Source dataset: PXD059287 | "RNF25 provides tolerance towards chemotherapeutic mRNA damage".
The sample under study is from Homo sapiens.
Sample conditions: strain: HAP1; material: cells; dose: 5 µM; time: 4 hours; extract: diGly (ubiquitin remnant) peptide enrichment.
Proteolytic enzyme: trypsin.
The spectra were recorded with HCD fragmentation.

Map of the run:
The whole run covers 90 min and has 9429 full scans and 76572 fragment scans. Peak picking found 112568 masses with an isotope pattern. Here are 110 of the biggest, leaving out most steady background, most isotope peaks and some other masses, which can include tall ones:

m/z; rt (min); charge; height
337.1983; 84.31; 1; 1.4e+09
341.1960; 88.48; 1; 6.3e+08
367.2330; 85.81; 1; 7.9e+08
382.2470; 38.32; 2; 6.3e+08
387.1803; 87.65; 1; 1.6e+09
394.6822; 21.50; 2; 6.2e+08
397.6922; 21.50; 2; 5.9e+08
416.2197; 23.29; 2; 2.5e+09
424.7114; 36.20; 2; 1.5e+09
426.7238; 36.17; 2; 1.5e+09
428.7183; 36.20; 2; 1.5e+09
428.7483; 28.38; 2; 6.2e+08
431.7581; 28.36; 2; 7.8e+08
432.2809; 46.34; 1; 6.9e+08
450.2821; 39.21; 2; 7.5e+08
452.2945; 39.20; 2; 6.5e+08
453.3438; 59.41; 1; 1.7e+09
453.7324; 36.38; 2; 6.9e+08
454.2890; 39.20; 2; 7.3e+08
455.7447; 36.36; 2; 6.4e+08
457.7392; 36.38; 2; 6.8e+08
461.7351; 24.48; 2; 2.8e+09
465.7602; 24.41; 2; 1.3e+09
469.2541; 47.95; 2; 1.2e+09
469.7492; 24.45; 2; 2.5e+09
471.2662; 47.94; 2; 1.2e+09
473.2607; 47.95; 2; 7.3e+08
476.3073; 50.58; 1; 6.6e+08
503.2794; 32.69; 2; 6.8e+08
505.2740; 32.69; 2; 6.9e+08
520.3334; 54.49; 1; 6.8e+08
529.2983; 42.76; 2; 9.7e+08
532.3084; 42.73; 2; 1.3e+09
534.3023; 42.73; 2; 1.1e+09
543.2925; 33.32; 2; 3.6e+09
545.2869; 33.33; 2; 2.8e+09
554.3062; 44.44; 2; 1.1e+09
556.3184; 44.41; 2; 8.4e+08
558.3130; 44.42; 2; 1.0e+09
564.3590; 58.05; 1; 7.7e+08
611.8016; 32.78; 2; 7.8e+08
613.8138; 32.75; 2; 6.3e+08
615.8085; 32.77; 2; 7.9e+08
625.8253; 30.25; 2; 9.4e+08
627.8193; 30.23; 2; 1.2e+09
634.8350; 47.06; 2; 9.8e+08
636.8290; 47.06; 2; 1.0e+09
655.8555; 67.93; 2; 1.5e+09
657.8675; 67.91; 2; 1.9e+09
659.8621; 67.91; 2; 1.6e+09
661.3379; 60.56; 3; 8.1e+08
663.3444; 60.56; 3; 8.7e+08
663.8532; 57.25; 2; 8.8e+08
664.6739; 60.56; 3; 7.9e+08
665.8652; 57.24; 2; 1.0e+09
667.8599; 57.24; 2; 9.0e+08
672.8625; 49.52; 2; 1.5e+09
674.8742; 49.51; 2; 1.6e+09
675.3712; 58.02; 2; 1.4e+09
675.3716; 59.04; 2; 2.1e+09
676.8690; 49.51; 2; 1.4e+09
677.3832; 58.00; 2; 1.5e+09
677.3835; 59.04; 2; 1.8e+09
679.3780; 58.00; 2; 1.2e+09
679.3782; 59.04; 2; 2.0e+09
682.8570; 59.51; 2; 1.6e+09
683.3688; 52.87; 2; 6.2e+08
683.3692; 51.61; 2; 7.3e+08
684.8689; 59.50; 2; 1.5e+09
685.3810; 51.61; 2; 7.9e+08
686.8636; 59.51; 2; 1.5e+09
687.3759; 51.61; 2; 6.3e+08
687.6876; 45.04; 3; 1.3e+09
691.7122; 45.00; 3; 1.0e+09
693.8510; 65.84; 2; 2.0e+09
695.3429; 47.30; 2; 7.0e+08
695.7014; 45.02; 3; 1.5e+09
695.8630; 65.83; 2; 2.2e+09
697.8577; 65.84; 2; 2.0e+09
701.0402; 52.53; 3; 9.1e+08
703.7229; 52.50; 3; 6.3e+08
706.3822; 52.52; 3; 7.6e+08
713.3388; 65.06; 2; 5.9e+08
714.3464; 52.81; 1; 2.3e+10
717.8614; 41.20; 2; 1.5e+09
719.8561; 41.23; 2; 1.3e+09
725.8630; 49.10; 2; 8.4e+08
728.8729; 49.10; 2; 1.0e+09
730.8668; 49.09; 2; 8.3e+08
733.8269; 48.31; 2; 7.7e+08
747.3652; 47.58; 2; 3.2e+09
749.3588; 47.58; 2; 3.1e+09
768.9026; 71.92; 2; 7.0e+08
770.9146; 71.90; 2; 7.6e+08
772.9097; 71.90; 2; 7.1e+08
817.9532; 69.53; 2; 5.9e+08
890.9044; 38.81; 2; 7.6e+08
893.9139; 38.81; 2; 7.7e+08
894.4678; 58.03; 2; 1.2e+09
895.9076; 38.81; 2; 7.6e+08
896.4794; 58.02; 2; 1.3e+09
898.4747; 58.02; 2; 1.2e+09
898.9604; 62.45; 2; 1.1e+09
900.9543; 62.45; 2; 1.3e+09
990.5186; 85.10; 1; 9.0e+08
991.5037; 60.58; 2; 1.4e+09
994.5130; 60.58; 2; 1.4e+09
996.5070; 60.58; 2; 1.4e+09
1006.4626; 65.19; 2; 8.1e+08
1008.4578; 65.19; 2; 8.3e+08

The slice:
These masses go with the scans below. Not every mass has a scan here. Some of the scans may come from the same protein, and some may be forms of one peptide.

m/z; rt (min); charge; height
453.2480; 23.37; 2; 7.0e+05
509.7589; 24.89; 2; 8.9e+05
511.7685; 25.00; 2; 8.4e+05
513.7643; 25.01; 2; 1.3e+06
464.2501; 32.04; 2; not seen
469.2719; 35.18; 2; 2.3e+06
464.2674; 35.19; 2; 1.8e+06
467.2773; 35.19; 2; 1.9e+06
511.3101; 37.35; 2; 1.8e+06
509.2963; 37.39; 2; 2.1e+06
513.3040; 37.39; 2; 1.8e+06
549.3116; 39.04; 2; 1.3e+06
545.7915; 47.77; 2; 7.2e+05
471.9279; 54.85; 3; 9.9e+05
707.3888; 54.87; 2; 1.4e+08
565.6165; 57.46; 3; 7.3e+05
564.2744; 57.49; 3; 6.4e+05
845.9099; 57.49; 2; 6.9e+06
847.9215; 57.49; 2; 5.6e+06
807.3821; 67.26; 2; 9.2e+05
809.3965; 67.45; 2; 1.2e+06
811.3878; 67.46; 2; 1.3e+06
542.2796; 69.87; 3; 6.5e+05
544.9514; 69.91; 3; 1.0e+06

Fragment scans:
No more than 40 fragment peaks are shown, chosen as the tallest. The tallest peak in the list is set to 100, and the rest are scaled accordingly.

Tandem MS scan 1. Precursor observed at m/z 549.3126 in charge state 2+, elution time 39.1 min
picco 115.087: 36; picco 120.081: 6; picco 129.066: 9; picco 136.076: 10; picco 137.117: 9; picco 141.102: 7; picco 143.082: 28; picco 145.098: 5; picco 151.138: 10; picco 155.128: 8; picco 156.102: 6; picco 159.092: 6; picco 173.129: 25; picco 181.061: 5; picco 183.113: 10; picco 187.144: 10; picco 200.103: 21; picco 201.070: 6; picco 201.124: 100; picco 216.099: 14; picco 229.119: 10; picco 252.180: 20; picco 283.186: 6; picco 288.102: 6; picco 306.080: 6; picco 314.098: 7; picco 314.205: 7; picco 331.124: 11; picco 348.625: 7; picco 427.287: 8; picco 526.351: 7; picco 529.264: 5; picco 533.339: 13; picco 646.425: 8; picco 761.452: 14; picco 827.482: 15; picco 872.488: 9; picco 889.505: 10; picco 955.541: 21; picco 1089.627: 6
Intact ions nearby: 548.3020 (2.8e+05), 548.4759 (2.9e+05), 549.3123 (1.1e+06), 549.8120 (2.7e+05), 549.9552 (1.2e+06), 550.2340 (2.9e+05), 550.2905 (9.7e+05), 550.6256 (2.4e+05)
Proposed peptide: AAGASDVVLYK(+4)
Probability correct: 99%
Labelled peaks:
| m/z | ion |
|---|---|
| 115.087 | a2 |
| 136.076 | Y immonium |
| 143.082 | b2 |
| 151.138 | y1 |
| 200.103 | b3 |
| 216.099 | internal GAS |
| 314.205 | y2 |
| 331.124 | internal GASD |
| 427.287 | y3 |
| 526.351 | y4 |
| 827.482 | y7 |
| 955.541 | y9 |

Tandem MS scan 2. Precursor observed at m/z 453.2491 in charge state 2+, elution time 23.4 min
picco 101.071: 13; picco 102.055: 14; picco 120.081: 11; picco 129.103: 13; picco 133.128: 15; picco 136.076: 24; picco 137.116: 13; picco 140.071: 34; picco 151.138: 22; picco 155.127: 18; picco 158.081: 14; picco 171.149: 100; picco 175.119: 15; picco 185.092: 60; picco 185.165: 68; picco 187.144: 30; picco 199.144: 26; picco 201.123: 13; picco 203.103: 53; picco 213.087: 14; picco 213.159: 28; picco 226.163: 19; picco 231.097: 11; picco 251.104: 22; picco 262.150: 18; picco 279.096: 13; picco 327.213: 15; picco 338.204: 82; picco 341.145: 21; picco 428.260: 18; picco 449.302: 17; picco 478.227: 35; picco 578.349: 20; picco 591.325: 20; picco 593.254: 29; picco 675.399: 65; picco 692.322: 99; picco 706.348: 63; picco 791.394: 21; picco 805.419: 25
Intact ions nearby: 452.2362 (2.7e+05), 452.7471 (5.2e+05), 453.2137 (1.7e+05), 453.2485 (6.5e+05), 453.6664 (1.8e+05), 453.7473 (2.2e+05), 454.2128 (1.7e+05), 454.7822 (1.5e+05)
Proposed peptide: ETPENLAK(+4)
Probability correct: 99%
Labelled peaks:
| m/z | ion |
|---|---|
| 102.055 | a1 |
| 133.128 | y1-18 |
| 151.138 | y1 |
| 203.103 | a2 |
| 213.087 | b2-18 |
| 231.097 | b2 |
| 338.204 | y6^2 |
| 341.145 | internal PEN |
| 449.302 | y4 |
| 578.349 | y5 |
| 675.399 | y6 |

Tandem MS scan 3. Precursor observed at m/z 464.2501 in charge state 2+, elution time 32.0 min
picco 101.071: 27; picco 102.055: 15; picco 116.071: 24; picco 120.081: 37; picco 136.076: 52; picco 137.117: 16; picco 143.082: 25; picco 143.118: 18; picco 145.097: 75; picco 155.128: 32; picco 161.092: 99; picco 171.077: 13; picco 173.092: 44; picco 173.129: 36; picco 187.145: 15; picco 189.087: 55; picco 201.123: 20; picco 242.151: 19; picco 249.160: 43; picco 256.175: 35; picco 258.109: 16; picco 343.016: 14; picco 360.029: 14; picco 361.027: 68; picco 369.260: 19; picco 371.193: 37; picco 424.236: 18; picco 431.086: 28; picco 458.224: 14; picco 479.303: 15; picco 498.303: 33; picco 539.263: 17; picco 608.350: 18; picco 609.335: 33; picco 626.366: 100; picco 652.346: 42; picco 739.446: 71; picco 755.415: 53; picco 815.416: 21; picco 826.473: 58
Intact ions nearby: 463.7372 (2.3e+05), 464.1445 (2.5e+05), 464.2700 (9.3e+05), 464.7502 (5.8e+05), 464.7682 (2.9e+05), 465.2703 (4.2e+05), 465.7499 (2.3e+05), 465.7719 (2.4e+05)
Proposed peptide: TAEFQVAR(+6)
Probability correct: 40%
Labelled peaks:
| m/z | ion |
|---|---|
| 101.071 | Q immonium |
| 102.055 | E immonium |
| 120.081 | F immonium |
| 145.097 | a2 |
| 173.092 | b2 |
| 479.303 | y4 |
| 609.335 | y5-17 |
| 626.366 | y5 |
| 755.415 | y6 |

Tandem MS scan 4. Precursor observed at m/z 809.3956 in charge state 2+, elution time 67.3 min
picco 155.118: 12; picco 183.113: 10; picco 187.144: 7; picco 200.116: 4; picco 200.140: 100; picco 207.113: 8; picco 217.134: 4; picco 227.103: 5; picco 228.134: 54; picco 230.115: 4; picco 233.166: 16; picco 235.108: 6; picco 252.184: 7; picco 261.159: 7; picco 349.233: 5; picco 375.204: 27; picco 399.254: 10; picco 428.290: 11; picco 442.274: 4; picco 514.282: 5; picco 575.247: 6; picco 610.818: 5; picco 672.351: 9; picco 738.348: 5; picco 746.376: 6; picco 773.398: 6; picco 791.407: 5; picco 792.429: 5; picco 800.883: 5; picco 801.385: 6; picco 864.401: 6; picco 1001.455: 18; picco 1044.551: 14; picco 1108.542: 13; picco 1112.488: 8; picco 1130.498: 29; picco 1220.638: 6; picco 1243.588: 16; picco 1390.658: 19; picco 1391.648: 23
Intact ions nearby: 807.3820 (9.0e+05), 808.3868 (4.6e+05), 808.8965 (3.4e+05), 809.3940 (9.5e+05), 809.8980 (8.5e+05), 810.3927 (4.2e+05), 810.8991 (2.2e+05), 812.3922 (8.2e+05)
Proposed peptide: NIFIEC[+125.0477]TGTDFTK[+4.0251]
Probability correct: 90%
Labelled peaks:
| m/z | ion |
|---|---|
| 200.140 | a2 |
| 228.134 | b2 |
| 233.166 | internal IF-28 |
| 252.184 | y2 |
| 261.159 | internal IF |
| 375.204 | b3 |
| 399.254 | y3 |
| 514.282 | y4 |
| 672.351 | y6 |
| 773.398 | y7 |
| 800.883 | precursor-17^2 |
| 801.385 | precursor-17^2 13C |
| 1001.455 | y8 |
| 1112.488 | y9-18 |
| 1130.498 | y9 |
| 1243.588 | y10 |
| 1390.658 | y11 |

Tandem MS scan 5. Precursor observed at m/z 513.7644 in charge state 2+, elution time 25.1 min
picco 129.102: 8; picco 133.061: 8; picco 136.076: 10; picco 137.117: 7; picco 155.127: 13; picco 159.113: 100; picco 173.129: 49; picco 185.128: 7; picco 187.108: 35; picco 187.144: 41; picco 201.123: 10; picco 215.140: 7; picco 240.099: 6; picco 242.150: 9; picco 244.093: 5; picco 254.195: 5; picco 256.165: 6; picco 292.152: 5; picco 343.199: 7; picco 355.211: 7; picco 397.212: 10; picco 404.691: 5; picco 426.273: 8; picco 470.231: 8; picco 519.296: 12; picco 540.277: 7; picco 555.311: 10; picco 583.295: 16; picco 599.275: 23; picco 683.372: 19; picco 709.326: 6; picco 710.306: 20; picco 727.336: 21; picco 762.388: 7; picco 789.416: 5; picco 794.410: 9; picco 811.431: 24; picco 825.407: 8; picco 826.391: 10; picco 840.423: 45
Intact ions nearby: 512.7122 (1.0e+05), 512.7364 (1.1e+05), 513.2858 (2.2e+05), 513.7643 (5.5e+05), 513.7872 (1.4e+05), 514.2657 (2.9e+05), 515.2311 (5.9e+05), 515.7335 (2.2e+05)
Proposed peptide: SVLQEDAEK(+8)
Probability correct: 99%
Labelled peaks:
| m/z | ion |
|---|---|
| 137.117 | y1-18 |
| 155.127 | y1 |
| 159.113 | a2 |
| 187.108 | b2 |
| 242.150 | internal LQ |
| 355.211 | y3 |
| 470.231 | y4 |
| 599.275 | y5 |
| 709.326 | y6-18 |
| 710.306 | y6-17 |
| 727.336 | y6 |
| 840.423 | y7 |

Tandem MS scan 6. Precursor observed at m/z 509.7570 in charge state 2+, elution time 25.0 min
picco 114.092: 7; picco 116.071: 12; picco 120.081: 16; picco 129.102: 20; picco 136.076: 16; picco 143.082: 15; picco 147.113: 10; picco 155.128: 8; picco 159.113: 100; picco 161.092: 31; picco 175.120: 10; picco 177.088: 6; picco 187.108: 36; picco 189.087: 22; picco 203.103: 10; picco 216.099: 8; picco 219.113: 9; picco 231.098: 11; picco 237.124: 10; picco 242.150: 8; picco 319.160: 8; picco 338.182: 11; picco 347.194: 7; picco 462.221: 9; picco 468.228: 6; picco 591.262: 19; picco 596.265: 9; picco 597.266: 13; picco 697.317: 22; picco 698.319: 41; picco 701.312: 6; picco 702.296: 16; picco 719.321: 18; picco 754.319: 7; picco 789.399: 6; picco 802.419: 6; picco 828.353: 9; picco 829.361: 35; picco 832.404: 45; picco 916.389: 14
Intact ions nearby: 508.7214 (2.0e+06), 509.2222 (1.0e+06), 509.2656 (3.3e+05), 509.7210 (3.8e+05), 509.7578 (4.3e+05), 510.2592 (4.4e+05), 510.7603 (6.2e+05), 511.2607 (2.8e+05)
Compared with scan 5, this peptide measures about 8.01 Da lighter. Shared peaks include scan 5's b2. Shifted by that mass: that scan's y1 to 147.113, y3 to 347.194, y4 to 462.221, y5 to 591.262, y6 to 719.321.
Proposed peptide: SVLQEDAEK
Probability correct: 99%
Labelled peaks:
| m/z | ion |
|---|---|
| 129.102 | y1-18 |
| 147.113 | y1 |
| 159.113 | a2 |
| 187.108 | b2 |
| 347.194 | y3 |
| 462.221 | y4 |
| 591.262 | y5 |
| 701.312 | y6-18 |
| 702.296 | y6-17 |
| 719.321 | y6 |
| 832.404 | y7 |

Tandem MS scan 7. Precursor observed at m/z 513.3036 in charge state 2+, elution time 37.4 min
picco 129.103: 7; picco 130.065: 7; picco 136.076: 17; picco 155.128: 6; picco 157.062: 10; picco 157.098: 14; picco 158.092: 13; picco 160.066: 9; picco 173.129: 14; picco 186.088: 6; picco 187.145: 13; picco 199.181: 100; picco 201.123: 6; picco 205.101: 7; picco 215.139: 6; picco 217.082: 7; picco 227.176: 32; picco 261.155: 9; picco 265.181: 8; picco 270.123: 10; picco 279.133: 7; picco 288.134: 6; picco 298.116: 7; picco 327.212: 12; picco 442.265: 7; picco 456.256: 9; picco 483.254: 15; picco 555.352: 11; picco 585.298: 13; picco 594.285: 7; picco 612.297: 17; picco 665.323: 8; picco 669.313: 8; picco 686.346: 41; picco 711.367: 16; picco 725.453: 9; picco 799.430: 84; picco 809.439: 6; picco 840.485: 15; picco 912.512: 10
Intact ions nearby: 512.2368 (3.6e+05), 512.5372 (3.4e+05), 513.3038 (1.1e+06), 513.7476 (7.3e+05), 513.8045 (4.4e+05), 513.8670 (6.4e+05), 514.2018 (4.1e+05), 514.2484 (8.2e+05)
Proposed peptide: LIITEETAK(+8)
Probability correct: 99%
Labelled peaks:
| m/z | ion |
|---|---|
| 155.128 | y1 |
| 187.145 | internal IT-28 |
| 199.181 | a2 |
| 215.139 | internal IT |
| 227.176 | b2 |
| 327.212 | y3 |
| 456.256 | y4 |
| 585.298 | y5 |
| 669.313 | y6-17 |
| 686.346 | y6 |
| 799.430 | y7 |
| 912.512 | y8 |

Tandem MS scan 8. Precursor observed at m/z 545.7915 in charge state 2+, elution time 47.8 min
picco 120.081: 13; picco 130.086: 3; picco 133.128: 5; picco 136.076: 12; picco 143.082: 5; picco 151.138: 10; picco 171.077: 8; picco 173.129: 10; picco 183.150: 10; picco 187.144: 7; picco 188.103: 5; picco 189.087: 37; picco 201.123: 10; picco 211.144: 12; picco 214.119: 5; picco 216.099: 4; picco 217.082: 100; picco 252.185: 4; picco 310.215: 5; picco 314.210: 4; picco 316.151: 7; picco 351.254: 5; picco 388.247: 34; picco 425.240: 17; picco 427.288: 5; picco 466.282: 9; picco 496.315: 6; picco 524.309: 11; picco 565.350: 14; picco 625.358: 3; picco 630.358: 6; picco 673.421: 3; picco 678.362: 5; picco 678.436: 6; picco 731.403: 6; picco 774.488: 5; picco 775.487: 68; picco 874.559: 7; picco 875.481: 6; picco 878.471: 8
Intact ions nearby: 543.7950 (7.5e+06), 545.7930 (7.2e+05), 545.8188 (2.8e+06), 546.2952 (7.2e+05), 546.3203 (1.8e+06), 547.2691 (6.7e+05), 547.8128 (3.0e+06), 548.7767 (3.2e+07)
Proposed peptide: NTSDFVYLK(+4)
Probability correct: 50%
Labelled peaks:
| m/z | ion |
|---|---|
| 120.081 | F immonium |
| 133.128 | y1-18 |
| 136.076 | Y immonium |
| 151.138 | y1 |
| 188.103 | a2 |
| 216.099 | b2 |
| 427.288 | y3 |
| 673.421 | y5 |
| 875.481 | y7 |

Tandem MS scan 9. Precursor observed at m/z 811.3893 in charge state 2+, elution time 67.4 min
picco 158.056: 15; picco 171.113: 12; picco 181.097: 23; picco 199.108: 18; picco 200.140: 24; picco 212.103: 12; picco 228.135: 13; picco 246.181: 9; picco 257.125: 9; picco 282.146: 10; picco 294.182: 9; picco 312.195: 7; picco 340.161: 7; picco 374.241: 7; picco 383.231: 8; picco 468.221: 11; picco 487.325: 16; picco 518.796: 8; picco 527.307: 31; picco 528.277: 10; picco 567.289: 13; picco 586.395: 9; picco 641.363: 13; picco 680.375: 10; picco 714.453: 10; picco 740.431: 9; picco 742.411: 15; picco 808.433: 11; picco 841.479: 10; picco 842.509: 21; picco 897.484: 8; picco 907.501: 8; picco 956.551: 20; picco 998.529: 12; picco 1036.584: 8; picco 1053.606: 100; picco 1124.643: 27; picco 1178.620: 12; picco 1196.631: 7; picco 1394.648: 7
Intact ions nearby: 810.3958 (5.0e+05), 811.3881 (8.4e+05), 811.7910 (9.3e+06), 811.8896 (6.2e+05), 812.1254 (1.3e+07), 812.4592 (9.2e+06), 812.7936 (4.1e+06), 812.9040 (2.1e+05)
Proposed peptide: not identified

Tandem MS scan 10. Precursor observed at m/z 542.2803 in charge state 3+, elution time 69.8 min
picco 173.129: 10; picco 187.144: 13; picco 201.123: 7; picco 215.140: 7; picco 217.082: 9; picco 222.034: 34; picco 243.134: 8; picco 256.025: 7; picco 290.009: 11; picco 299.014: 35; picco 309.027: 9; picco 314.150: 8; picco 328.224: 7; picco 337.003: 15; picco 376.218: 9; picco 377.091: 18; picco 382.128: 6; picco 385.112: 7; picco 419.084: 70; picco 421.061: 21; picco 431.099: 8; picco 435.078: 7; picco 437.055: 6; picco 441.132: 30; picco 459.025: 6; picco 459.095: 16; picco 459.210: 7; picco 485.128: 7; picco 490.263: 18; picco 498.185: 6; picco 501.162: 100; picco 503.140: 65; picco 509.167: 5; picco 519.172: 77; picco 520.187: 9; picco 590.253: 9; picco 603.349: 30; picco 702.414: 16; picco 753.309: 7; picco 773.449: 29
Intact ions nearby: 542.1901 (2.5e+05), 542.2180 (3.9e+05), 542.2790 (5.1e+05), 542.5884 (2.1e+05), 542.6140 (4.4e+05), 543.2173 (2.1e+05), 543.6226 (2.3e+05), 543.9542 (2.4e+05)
Proposed peptide: TDLEMYVAVLNTQK
Probability correct: 99%
Labelled peaks:
| m/z | ion |
|---|---|
| 217.082 | b2 |
| 376.218 | y3 |
| 459.210 | b4 |
| 490.263 | y4 |
| 590.253 | b5 |
| 603.349 | y5 |
| 702.414 | y6 |
| 753.309 | b6 |
| 773.449 | y7 |

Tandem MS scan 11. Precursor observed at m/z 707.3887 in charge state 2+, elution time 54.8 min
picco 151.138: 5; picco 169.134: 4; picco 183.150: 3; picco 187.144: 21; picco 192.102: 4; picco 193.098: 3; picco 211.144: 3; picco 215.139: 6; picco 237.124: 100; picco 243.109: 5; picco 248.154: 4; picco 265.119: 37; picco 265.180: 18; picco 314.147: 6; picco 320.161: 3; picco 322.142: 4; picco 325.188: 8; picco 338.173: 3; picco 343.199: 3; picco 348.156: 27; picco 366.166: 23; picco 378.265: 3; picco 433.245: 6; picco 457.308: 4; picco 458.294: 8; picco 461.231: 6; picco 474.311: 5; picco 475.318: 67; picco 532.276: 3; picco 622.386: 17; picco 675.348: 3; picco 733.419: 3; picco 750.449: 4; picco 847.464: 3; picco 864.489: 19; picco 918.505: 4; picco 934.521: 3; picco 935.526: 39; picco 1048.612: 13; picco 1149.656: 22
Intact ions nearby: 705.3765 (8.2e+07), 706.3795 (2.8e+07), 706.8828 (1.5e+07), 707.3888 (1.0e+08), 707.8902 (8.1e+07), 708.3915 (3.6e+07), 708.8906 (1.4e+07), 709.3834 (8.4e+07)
Proposed peptide: TYTIANQFPLNK(+4)
Probability correct: 99%
Labelled peaks:
| m/z | ion |
|---|---|
| 151.138 | y1 |
| 183.150 | internal PL-28 |
| 187.144 | internal TI-28 |
| 211.144 | internal PL |
| 215.139 | internal TI |
| 237.124 | a2 |
| 243.109 | internal NQ |
| 248.154 | y2-17 |
| 265.119 | b2 |
| 265.180 | y2 |
| 314.147 | internal ANQ |
| 325.188 | internal PLN |
| 338.173 | a3 |
| 348.156 | b3-18 |
| 366.166 | b3 |
| 378.265 | y3 |
| 457.308 | y4-18 |
| 458.294 | y4-17 |
| 475.318 | y4 |
| 532.276 | b5-18 |
| 622.386 | y5 |
| 733.419 | y6-17 |
| 750.449 | y6 |
| 847.464 | y7-17 |
| 864.489 | y7 |
| 918.505 | y8-17 |
| 935.526 | y8 |
| 1048.612 | y9 |
| 1149.656 | y10 |

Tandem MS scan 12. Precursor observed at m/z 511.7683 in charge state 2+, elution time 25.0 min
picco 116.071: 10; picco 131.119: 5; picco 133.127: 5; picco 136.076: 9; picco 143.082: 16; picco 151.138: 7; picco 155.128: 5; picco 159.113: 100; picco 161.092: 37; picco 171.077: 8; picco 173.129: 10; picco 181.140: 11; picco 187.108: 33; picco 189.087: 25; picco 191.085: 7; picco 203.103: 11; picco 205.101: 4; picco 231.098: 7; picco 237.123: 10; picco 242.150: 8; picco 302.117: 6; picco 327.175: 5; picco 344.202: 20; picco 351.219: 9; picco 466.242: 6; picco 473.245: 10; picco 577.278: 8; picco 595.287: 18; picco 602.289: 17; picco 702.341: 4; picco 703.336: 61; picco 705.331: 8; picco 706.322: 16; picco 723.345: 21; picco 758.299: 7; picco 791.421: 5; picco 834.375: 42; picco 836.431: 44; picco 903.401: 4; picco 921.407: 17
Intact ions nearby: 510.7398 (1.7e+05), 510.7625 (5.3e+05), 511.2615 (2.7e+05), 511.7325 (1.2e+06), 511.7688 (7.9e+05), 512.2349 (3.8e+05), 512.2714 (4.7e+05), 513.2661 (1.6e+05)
Compared with scan 6, the neutral mass is about 4.02 Da heavier. Recurring here: scan 6's b2. Shifted by that mass: that scan's y1 to 151.138, y3 to 351.219, y4 to 466.242, y5 to 595.287, y6 to 723.345.
Proposed peptide: SVLQEDAEK(+4)
Probability correct: 99%
Labelled peaks:
| m/z | ion |
|---|---|
| 133.127 | y1-18 |
| 151.138 | y1 |
| 159.113 | a2 |
| 187.108 | b2 |
| 242.150 | internal LQ |
| 351.219 | y3 |
| 466.242 | y4 |
| 577.278 | y5-18 |
| 595.287 | y5 |
| 705.331 | y6-18 |
| 706.322 | y6-17 |
| 723.345 | y6 |
| 836.431 | y7 |

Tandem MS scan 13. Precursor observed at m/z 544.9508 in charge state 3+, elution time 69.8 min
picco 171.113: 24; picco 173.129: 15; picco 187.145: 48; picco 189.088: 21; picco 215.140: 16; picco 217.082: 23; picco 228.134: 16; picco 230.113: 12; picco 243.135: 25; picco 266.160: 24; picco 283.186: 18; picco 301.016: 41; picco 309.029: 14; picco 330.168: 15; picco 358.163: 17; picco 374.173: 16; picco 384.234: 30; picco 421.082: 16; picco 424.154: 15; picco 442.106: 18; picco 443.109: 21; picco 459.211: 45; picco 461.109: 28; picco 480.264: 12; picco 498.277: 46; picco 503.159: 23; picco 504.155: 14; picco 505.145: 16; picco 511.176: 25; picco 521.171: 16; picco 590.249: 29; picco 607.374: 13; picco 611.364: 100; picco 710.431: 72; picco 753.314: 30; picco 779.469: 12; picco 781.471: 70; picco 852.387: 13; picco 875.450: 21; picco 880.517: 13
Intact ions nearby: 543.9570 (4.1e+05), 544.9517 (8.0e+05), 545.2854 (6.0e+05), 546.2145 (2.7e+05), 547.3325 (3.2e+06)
Against scan 10, the neutral mass is about 8.01 Da heavier. Recurring here: scan 10's b2, b4, b5 and b6. Moved by the same mass: scan 10's y3 to 384.234, y4 to 498.277, y5 to 611.364, y6 to 710.431, y7 to 781.471.
Proposed peptide: TDLEMYVAVLNTQK(+8)
Probability correct: 99%
Labelled peaks:
| m/z | ion |
|---|---|
| 171.113 | internal VA |
| 189.088 | a2 |
| 215.140 | internal LE-28 |
| 217.082 | b2 |
| 228.134 | internal LN |
| 230.113 | internal TQ |
| 243.135 | internal LE |
| 266.160 | y2-17 |
| 283.186 | y2 |
| 330.168 | b3 |
| 358.163 | internal DLE |
| 374.173 | internal LEM |
| 384.234 | y3 |
| 424.154 | internal EMY |
| 459.211 | b4 |
| 480.264 | y4-18 |
| 498.277 | y4 |
| 590.249 | b5 |
| 611.364 | y5 |
| 710.431 | y6 |
| 753.314 | b6 |
| 781.471 | y7 |
| 852.387 | b7 |

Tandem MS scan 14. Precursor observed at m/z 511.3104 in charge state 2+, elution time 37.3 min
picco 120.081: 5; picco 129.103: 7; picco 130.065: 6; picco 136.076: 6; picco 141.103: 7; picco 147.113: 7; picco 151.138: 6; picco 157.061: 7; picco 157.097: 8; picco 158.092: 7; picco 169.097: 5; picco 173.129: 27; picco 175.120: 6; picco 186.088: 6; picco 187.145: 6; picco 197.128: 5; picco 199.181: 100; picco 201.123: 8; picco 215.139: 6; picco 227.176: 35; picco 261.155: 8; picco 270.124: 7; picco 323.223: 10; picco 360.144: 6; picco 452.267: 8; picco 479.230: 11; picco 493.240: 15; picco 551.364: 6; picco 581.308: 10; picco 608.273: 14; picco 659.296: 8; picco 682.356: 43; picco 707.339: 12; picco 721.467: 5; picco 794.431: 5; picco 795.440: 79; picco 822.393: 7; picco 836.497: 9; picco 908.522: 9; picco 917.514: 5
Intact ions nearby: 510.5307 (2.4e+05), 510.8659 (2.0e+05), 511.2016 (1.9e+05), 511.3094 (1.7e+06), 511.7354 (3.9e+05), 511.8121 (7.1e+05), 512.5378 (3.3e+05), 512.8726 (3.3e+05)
Relative to scan 7, this peptide measures about 3.99 Da lighter. The peaks in common include scan 7's b2. Moved by the same mass: that scan's y1 to 151.138, y3 to 323.223, y4 to 452.267, y5 to 581.308, y6 to 682.356.
Proposed peptide: LIITEETAK(+4)
Probability correct: 99%
Labelled peaks:
| m/z | ion |
|---|---|
| 151.138 | y1 |
| 187.145 | internal IT-28 |
| 197.128 | internal IT-18 |
| 199.181 | a2 |
| 215.139 | internal IT |
| 227.176 | b2 |
| 323.223 | y3 |
| 452.267 | y4 |
| 581.308 | y5 |
| 682.356 | y6 |
| 795.440 | y7 |
| 908.522 | y8 |

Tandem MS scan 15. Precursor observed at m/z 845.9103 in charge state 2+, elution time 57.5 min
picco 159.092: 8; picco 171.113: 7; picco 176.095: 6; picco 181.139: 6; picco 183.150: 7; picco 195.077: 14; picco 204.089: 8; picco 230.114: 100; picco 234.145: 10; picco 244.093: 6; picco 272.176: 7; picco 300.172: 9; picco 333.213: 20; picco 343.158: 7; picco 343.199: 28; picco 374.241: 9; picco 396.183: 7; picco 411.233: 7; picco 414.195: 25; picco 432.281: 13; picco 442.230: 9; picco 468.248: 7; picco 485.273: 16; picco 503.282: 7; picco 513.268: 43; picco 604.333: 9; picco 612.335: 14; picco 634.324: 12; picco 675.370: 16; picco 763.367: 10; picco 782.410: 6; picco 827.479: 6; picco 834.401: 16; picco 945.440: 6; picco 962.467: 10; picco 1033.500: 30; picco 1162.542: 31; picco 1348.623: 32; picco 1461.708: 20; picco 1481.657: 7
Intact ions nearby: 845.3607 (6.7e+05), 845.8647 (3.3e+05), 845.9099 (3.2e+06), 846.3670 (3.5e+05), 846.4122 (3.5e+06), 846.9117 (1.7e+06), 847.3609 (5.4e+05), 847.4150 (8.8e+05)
Proposed peptide: TQLWEAQAEMENIK
Probability correct: 99%
Labelled peaks:
| m/z | ion |
|---|---|
| 159.092 | W immonium |
| 230.114 | b2 |
| 244.093 | internal EN |
| 272.176 | internal LW-28 |
| 300.172 | internal LW |
| 343.199 | b3 |
| 374.241 | y3 |
| 485.273 | y4-18 |
| 503.282 | y4 |
| 634.324 | y5 |
| 763.367 | y6 |
| 834.401 | y7 |
| 945.440 | y8-17 |
| 962.467 | y8 |
| 1033.500 | y9 |
| 1162.542 | y10 |
| 1348.623 | y11 |
| 1461.708 | y12 |

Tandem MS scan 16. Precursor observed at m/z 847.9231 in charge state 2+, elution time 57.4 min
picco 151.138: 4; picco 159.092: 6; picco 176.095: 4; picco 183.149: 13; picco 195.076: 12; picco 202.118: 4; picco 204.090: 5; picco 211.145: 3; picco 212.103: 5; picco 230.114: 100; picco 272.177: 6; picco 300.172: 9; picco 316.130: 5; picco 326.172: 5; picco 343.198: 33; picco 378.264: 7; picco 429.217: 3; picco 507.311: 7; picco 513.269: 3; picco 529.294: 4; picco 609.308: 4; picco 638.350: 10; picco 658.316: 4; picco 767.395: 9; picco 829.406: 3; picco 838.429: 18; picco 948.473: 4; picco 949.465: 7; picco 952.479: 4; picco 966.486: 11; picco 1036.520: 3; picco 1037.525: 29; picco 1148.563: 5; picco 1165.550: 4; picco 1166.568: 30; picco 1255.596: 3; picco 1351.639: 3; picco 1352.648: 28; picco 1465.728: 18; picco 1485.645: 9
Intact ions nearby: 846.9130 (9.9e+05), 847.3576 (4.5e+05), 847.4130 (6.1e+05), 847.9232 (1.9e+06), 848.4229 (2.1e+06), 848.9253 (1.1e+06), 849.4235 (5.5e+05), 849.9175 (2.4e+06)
Compared with scan 15, this peptide measures about 4.03 Da heavier. Shared peaks include that scan's b2 and b3. Moved by the same mass: scan 15's y3 to 378.264, y4 to 507.311, y5 to 638.350, y6 to 767.395, y7 to 838.429.
Proposed peptide: TQLWEAQAEMENIK(+4)
Probability correct: 99%
Labelled peaks:
| m/z | ion |
|---|---|
| 151.138 | y1 |
| 159.092 | W immonium |
| 202.118 | a2 |
| 212.103 | b2-18 |
| 230.114 | b2 |
| 272.177 | internal LW-28 |
| 300.172 | internal LW |
| 316.130 | internal WE |
| 326.172 | b3-17 |
| 343.198 | b3 |
| 378.264 | y3 |
| 429.217 | internal LWE |
| 507.311 | y4 |
| 638.350 | y5 |
| 658.316 | b5 |
| 767.395 | y6 |
| 838.429 | y7 |
| 948.473 | y8-18 |
| 949.465 | y8-17 |
| 966.486 | y8 |
| 1037.525 | y9 |
| 1148.563 | y10-18 |
| 1166.568 | y10 |
| 1352.648 | y11 |
| 1465.728 | y12 |

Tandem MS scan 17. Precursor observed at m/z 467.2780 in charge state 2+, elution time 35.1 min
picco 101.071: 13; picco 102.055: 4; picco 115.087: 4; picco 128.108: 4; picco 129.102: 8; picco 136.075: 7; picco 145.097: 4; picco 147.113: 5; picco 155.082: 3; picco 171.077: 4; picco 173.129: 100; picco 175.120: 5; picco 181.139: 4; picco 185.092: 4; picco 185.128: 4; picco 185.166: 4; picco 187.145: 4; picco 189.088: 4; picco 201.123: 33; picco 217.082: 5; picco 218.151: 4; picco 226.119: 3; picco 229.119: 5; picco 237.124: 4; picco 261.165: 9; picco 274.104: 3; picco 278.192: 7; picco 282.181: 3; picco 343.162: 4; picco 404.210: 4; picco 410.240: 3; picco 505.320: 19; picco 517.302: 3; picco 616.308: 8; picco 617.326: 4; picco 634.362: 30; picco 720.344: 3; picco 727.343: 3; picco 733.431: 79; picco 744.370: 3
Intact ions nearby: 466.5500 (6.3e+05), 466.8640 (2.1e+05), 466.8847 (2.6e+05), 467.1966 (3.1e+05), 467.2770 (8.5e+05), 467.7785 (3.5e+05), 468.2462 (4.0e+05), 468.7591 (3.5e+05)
Proposed peptide: TVVENLPR(+6)
Probability correct: 99%
Labelled peaks:
| m/z | ion |
|---|---|
| 102.055 | E immonium |
| 173.129 | a2 |
| 181.139 | y1 |
| 201.123 | b2 |
| 229.119 | internal VE |
| 261.165 | y2-17 |
| 278.192 | y2 |
| 282.181 | b3-18 |
| 343.162 | internal VEN |
| 505.320 | y4 |
| 634.362 | y5 |
| 733.431 | y6 |

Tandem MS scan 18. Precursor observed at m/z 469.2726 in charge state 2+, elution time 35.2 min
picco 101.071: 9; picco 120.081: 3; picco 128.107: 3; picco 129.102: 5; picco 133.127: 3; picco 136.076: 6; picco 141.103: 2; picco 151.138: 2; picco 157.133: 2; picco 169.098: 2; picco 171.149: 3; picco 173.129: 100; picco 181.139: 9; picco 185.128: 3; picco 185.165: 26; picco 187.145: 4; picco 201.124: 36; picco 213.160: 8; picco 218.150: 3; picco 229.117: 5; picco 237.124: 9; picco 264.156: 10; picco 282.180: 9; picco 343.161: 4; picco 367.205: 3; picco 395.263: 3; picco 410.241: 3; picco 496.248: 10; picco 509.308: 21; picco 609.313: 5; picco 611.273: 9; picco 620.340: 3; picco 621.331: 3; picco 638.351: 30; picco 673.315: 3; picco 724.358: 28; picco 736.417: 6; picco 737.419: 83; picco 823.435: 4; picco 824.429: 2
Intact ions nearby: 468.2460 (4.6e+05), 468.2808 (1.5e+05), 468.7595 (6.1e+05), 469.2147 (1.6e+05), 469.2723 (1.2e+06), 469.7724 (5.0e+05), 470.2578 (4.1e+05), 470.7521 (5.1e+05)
Against scan 17, the neutral mass is about 3.99 Da heavier. The peaks in common include that scan's b2. Moved by the same mass: that scan's y1 to 185.128, y2 to 282.180, y4 to 509.308, y5 to 638.351, y6 to 737.419.
Proposed peptide: TVVENLPR(+10)
Probability correct: 99%
Labelled peaks:
| m/z | ion |
|---|---|
| 173.129 | a2 |
| 185.128 | y1 |
| 201.124 | b2 |
| 229.117 | internal VE |
| 282.180 | y2 |
| 343.161 | internal VEN |
| 395.263 | y3 |
| 509.308 | y4 |
| 620.340 | y5-18 |
| 638.351 | y5 |
| 737.419 | y6 |

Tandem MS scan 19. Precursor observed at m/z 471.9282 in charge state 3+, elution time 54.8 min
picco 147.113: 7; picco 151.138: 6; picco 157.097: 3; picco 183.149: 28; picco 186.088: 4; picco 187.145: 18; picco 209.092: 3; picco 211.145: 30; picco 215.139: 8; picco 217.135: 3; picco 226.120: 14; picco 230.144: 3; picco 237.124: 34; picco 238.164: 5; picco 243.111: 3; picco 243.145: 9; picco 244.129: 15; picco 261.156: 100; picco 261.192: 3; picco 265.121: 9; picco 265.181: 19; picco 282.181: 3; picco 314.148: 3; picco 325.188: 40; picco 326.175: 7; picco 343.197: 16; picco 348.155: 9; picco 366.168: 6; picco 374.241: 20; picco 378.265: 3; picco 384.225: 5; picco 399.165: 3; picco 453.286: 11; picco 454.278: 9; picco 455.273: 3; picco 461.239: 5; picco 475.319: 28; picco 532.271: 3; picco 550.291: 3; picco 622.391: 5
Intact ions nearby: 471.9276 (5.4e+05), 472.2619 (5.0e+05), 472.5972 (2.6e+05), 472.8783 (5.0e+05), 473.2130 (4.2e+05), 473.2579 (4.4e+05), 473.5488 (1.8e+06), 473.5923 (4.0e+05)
The same neutral mass as scan 11, in a different charge state and at about the same time. The peaks in common include scan 11's b2, b3, y1, y2, y3, y4 and y5.
Proposed peptide: TYTIANQFPLNK(+4)
Probability correct: 99%
Labelled peaks:
| m/z | ion |
|---|---|
| 151.138 | y1 |
| 237.124 | a2 |
| 238.164 | y4^2 |
| 265.121 | b2 |
| 265.181 | y2 |
| 314.148 | internal ANQ |
| 325.188 | internal PLN |
| 348.155 | b3-18 |
| 366.168 | b3 |
| 378.265 | y3 |
| 461.239 | b4-18 |
| 475.319 | y4 |
| 532.271 | b5-18 |
| 550.291 | b5 |
| 622.391 | y5 |

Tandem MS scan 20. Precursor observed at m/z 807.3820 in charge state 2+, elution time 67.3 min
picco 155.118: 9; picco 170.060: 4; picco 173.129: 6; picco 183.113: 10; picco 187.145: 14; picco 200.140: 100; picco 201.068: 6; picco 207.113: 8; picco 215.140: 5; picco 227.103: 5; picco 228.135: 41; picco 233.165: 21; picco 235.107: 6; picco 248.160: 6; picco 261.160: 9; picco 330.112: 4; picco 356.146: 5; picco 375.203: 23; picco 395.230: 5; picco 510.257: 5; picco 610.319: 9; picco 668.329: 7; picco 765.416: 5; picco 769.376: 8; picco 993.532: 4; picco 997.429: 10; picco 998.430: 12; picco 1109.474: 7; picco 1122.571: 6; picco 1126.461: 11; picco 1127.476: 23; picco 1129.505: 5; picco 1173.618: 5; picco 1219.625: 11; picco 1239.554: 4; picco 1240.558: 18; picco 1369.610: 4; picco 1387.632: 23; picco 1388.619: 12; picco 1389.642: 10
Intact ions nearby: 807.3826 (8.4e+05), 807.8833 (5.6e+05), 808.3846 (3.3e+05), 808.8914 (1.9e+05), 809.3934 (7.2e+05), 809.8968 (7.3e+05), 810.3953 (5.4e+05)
Relative to scan 4, the neutral mass is about 4.03 Da lighter. Shared peaks include that scan's b2 and b3. Shifted by that mass: that scan's y2 to 248.160, y3 to 395.230, y4 to 510.257, y6 to 668.329, y7 to 769.376.
Proposed peptide: NIFIEC[+125.0477]TGTDFTK
Probability correct: 90%
Labelled peaks:
| m/z | ion |
|---|---|
| 200.140 | a2 |
| 228.135 | b2 |
| 233.165 | internal IF-28 |
| 248.160 | y2 |
| 261.160 | internal IF |
| 330.112 | internal C[+125.0477]T |
| 375.203 | b3 |
| 395.230 | y3 |
| 510.257 | y4 |
| 668.329 | y6 |
| 769.376 | y7 |
| 997.429 | y8 |
| 1126.461 | y9 |
| 1239.554 | y10 |
| 1369.610 | y11-17 |

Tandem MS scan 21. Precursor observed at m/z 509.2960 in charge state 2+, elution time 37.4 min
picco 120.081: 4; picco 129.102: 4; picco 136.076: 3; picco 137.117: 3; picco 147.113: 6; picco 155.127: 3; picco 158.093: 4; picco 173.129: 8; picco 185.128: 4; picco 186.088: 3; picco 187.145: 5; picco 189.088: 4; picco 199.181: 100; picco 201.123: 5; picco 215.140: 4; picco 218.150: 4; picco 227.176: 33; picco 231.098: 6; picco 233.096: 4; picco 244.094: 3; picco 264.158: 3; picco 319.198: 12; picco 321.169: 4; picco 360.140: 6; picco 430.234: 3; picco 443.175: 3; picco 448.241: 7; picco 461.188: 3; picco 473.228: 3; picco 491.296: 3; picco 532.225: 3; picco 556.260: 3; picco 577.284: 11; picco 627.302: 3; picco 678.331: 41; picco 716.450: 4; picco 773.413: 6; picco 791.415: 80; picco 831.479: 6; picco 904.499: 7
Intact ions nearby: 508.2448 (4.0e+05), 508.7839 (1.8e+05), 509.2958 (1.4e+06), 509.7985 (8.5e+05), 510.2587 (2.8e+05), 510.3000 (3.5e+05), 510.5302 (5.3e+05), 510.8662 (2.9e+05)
Against scan 14, this peptide measures about 4.03 Da lighter. Shared peaks include scan 14's b2. Shifted by that mass: scan 14's y1 to 147.113, y3 to 319.198, y4 to 448.241, y5 to 577.284, y6 to 678.331.
Proposed peptide: LIITEETAK
Probability correct: 99%
Labelled peaks:
| m/z | ion |
|---|---|
| 129.102 | y1-18 |
| 147.113 | y1 |
| 187.145 | internal IT-28 |
| 199.181 | a2 |
| 201.123 | y2-17 |
| 215.140 | internal IT |
| 218.150 | y2 |
| 227.176 | b2 |
| 231.098 | internal TE |
| 319.198 | y3 |
| 360.140 | internal TEE |
| 430.234 | y4-18 |
| 448.241 | y4 |
| 461.188 | internal TEET |
| 473.228 | internal ITEE |
| 577.284 | y5 |
| 678.331 | y6 |
| 791.415 | y7 |
| 904.499 | y8 |

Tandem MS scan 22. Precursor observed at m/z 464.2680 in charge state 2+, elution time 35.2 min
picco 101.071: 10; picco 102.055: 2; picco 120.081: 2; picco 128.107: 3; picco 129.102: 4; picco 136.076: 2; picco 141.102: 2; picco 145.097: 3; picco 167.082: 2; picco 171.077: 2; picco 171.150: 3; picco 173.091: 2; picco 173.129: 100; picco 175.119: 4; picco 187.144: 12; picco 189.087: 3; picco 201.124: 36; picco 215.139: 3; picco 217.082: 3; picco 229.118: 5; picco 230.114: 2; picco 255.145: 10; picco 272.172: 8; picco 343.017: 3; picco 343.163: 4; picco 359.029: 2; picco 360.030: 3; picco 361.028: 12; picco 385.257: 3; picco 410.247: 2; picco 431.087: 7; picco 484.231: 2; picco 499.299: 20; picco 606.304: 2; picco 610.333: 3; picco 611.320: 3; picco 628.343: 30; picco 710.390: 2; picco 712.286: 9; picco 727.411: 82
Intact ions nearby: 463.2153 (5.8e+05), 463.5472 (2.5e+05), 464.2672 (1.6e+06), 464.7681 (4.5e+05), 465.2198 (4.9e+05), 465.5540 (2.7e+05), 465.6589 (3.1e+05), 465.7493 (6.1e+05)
Compared with scan 17, the neutral mass is about 6.02 Da lighter. The peaks in common include scan 17's b2. Moved by the same mass: that scan's y1 to 175.119, y2 to 272.172, y4 to 499.299, y5 to 628.343, y6 to 727.411.
Proposed peptide: TVVENLPR
Probability correct: 99%
Labelled peaks:
| m/z | ion |
|---|---|
| 102.055 | E immonium |
| 173.129 | a2 |
| 175.119 | y1 |
| 201.124 | b2 |
| 229.118 | internal VE |
| 255.145 | y2-17 |
| 272.172 | y2 |
| 343.163 | internal VEN |
| 385.257 | y3 |
| 499.299 | y4 |
| 610.333 | y5-18 |
| 611.320 | y5-17 |
| 628.343 | y5 |
| 710.390 | y6-17 |
| 727.411 | y6 |

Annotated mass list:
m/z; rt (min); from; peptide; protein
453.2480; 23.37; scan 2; ETPENLAK(+4); FARSB
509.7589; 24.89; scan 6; SVLQEDAEK; RABEP1
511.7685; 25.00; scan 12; SVLQEDAEK(+4); RABEP1
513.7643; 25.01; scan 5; SVLQEDAEK(+8); RABEP1
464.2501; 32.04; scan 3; TAEFQVAR(+6) (only a guess); FARSB, if the peptide is right
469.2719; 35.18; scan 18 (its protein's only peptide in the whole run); TVVENLPR(+10); RNF181 (rests on one peptide)
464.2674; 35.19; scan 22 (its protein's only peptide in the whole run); TVVENLPR; RNF181 (rests on one peptide)
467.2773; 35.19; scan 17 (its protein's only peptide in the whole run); TVVENLPR(+6); RNF181 (rests on one peptide)
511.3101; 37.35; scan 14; LIITEETAK(+4); FARSB
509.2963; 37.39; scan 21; LIITEETAK; FARSB
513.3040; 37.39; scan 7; LIITEETAK(+8); FARSB
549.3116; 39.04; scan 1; AAGASDVVLYK(+4); FARSB
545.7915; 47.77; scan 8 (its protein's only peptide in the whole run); NTSDFVYLK(+4) (uncertain); DLG1, if the peptide is right (rests on one peptide)
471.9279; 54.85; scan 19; TYTIANQFPLNK(+4); FARSB
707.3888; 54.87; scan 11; TYTIANQFPLNK(+4); FARSB
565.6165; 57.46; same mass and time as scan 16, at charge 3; TQLWEAQAEMENIK(+4); RABEP1
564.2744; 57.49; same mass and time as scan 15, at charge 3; TQLWEAQAEMENIK; RABEP1
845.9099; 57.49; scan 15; TQLWEAQAEMENIK; RABEP1
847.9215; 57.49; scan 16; TQLWEAQAEMENIK(+4); RABEP1
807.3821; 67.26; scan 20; NIFIEC[+125.0477]TGTDFTK; FARSB
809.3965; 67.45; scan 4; NIFIEC[+125.0477]TGTDFTK[+4.0251]; FARSB
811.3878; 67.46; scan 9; no label; -
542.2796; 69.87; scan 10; TDLEMYVAVLNTQK; RABEP1
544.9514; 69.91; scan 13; TDLEMYVAVLNTQK(+8); RABEP1

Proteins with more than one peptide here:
- Scans 1, 2, 4, 7, 11, 14, 19, 20 and 21: 5 peptides of Phenylalanine--tRNA ligase beta subunit (FARSB, Q9NSD9). These scans cover residues 54-64, 108-116, 250-262, 322-329 and 384-395 of its 589 residues. Scan 3 may belong here too.
- Scans 5, 6, 10, 12, 13, 15 and 16: 3 peptides of Rab GTPase-binding effector protein 1 (RABEP1, Q15276). These scans cover residues 76-89 and 232-254 of its 862 residues.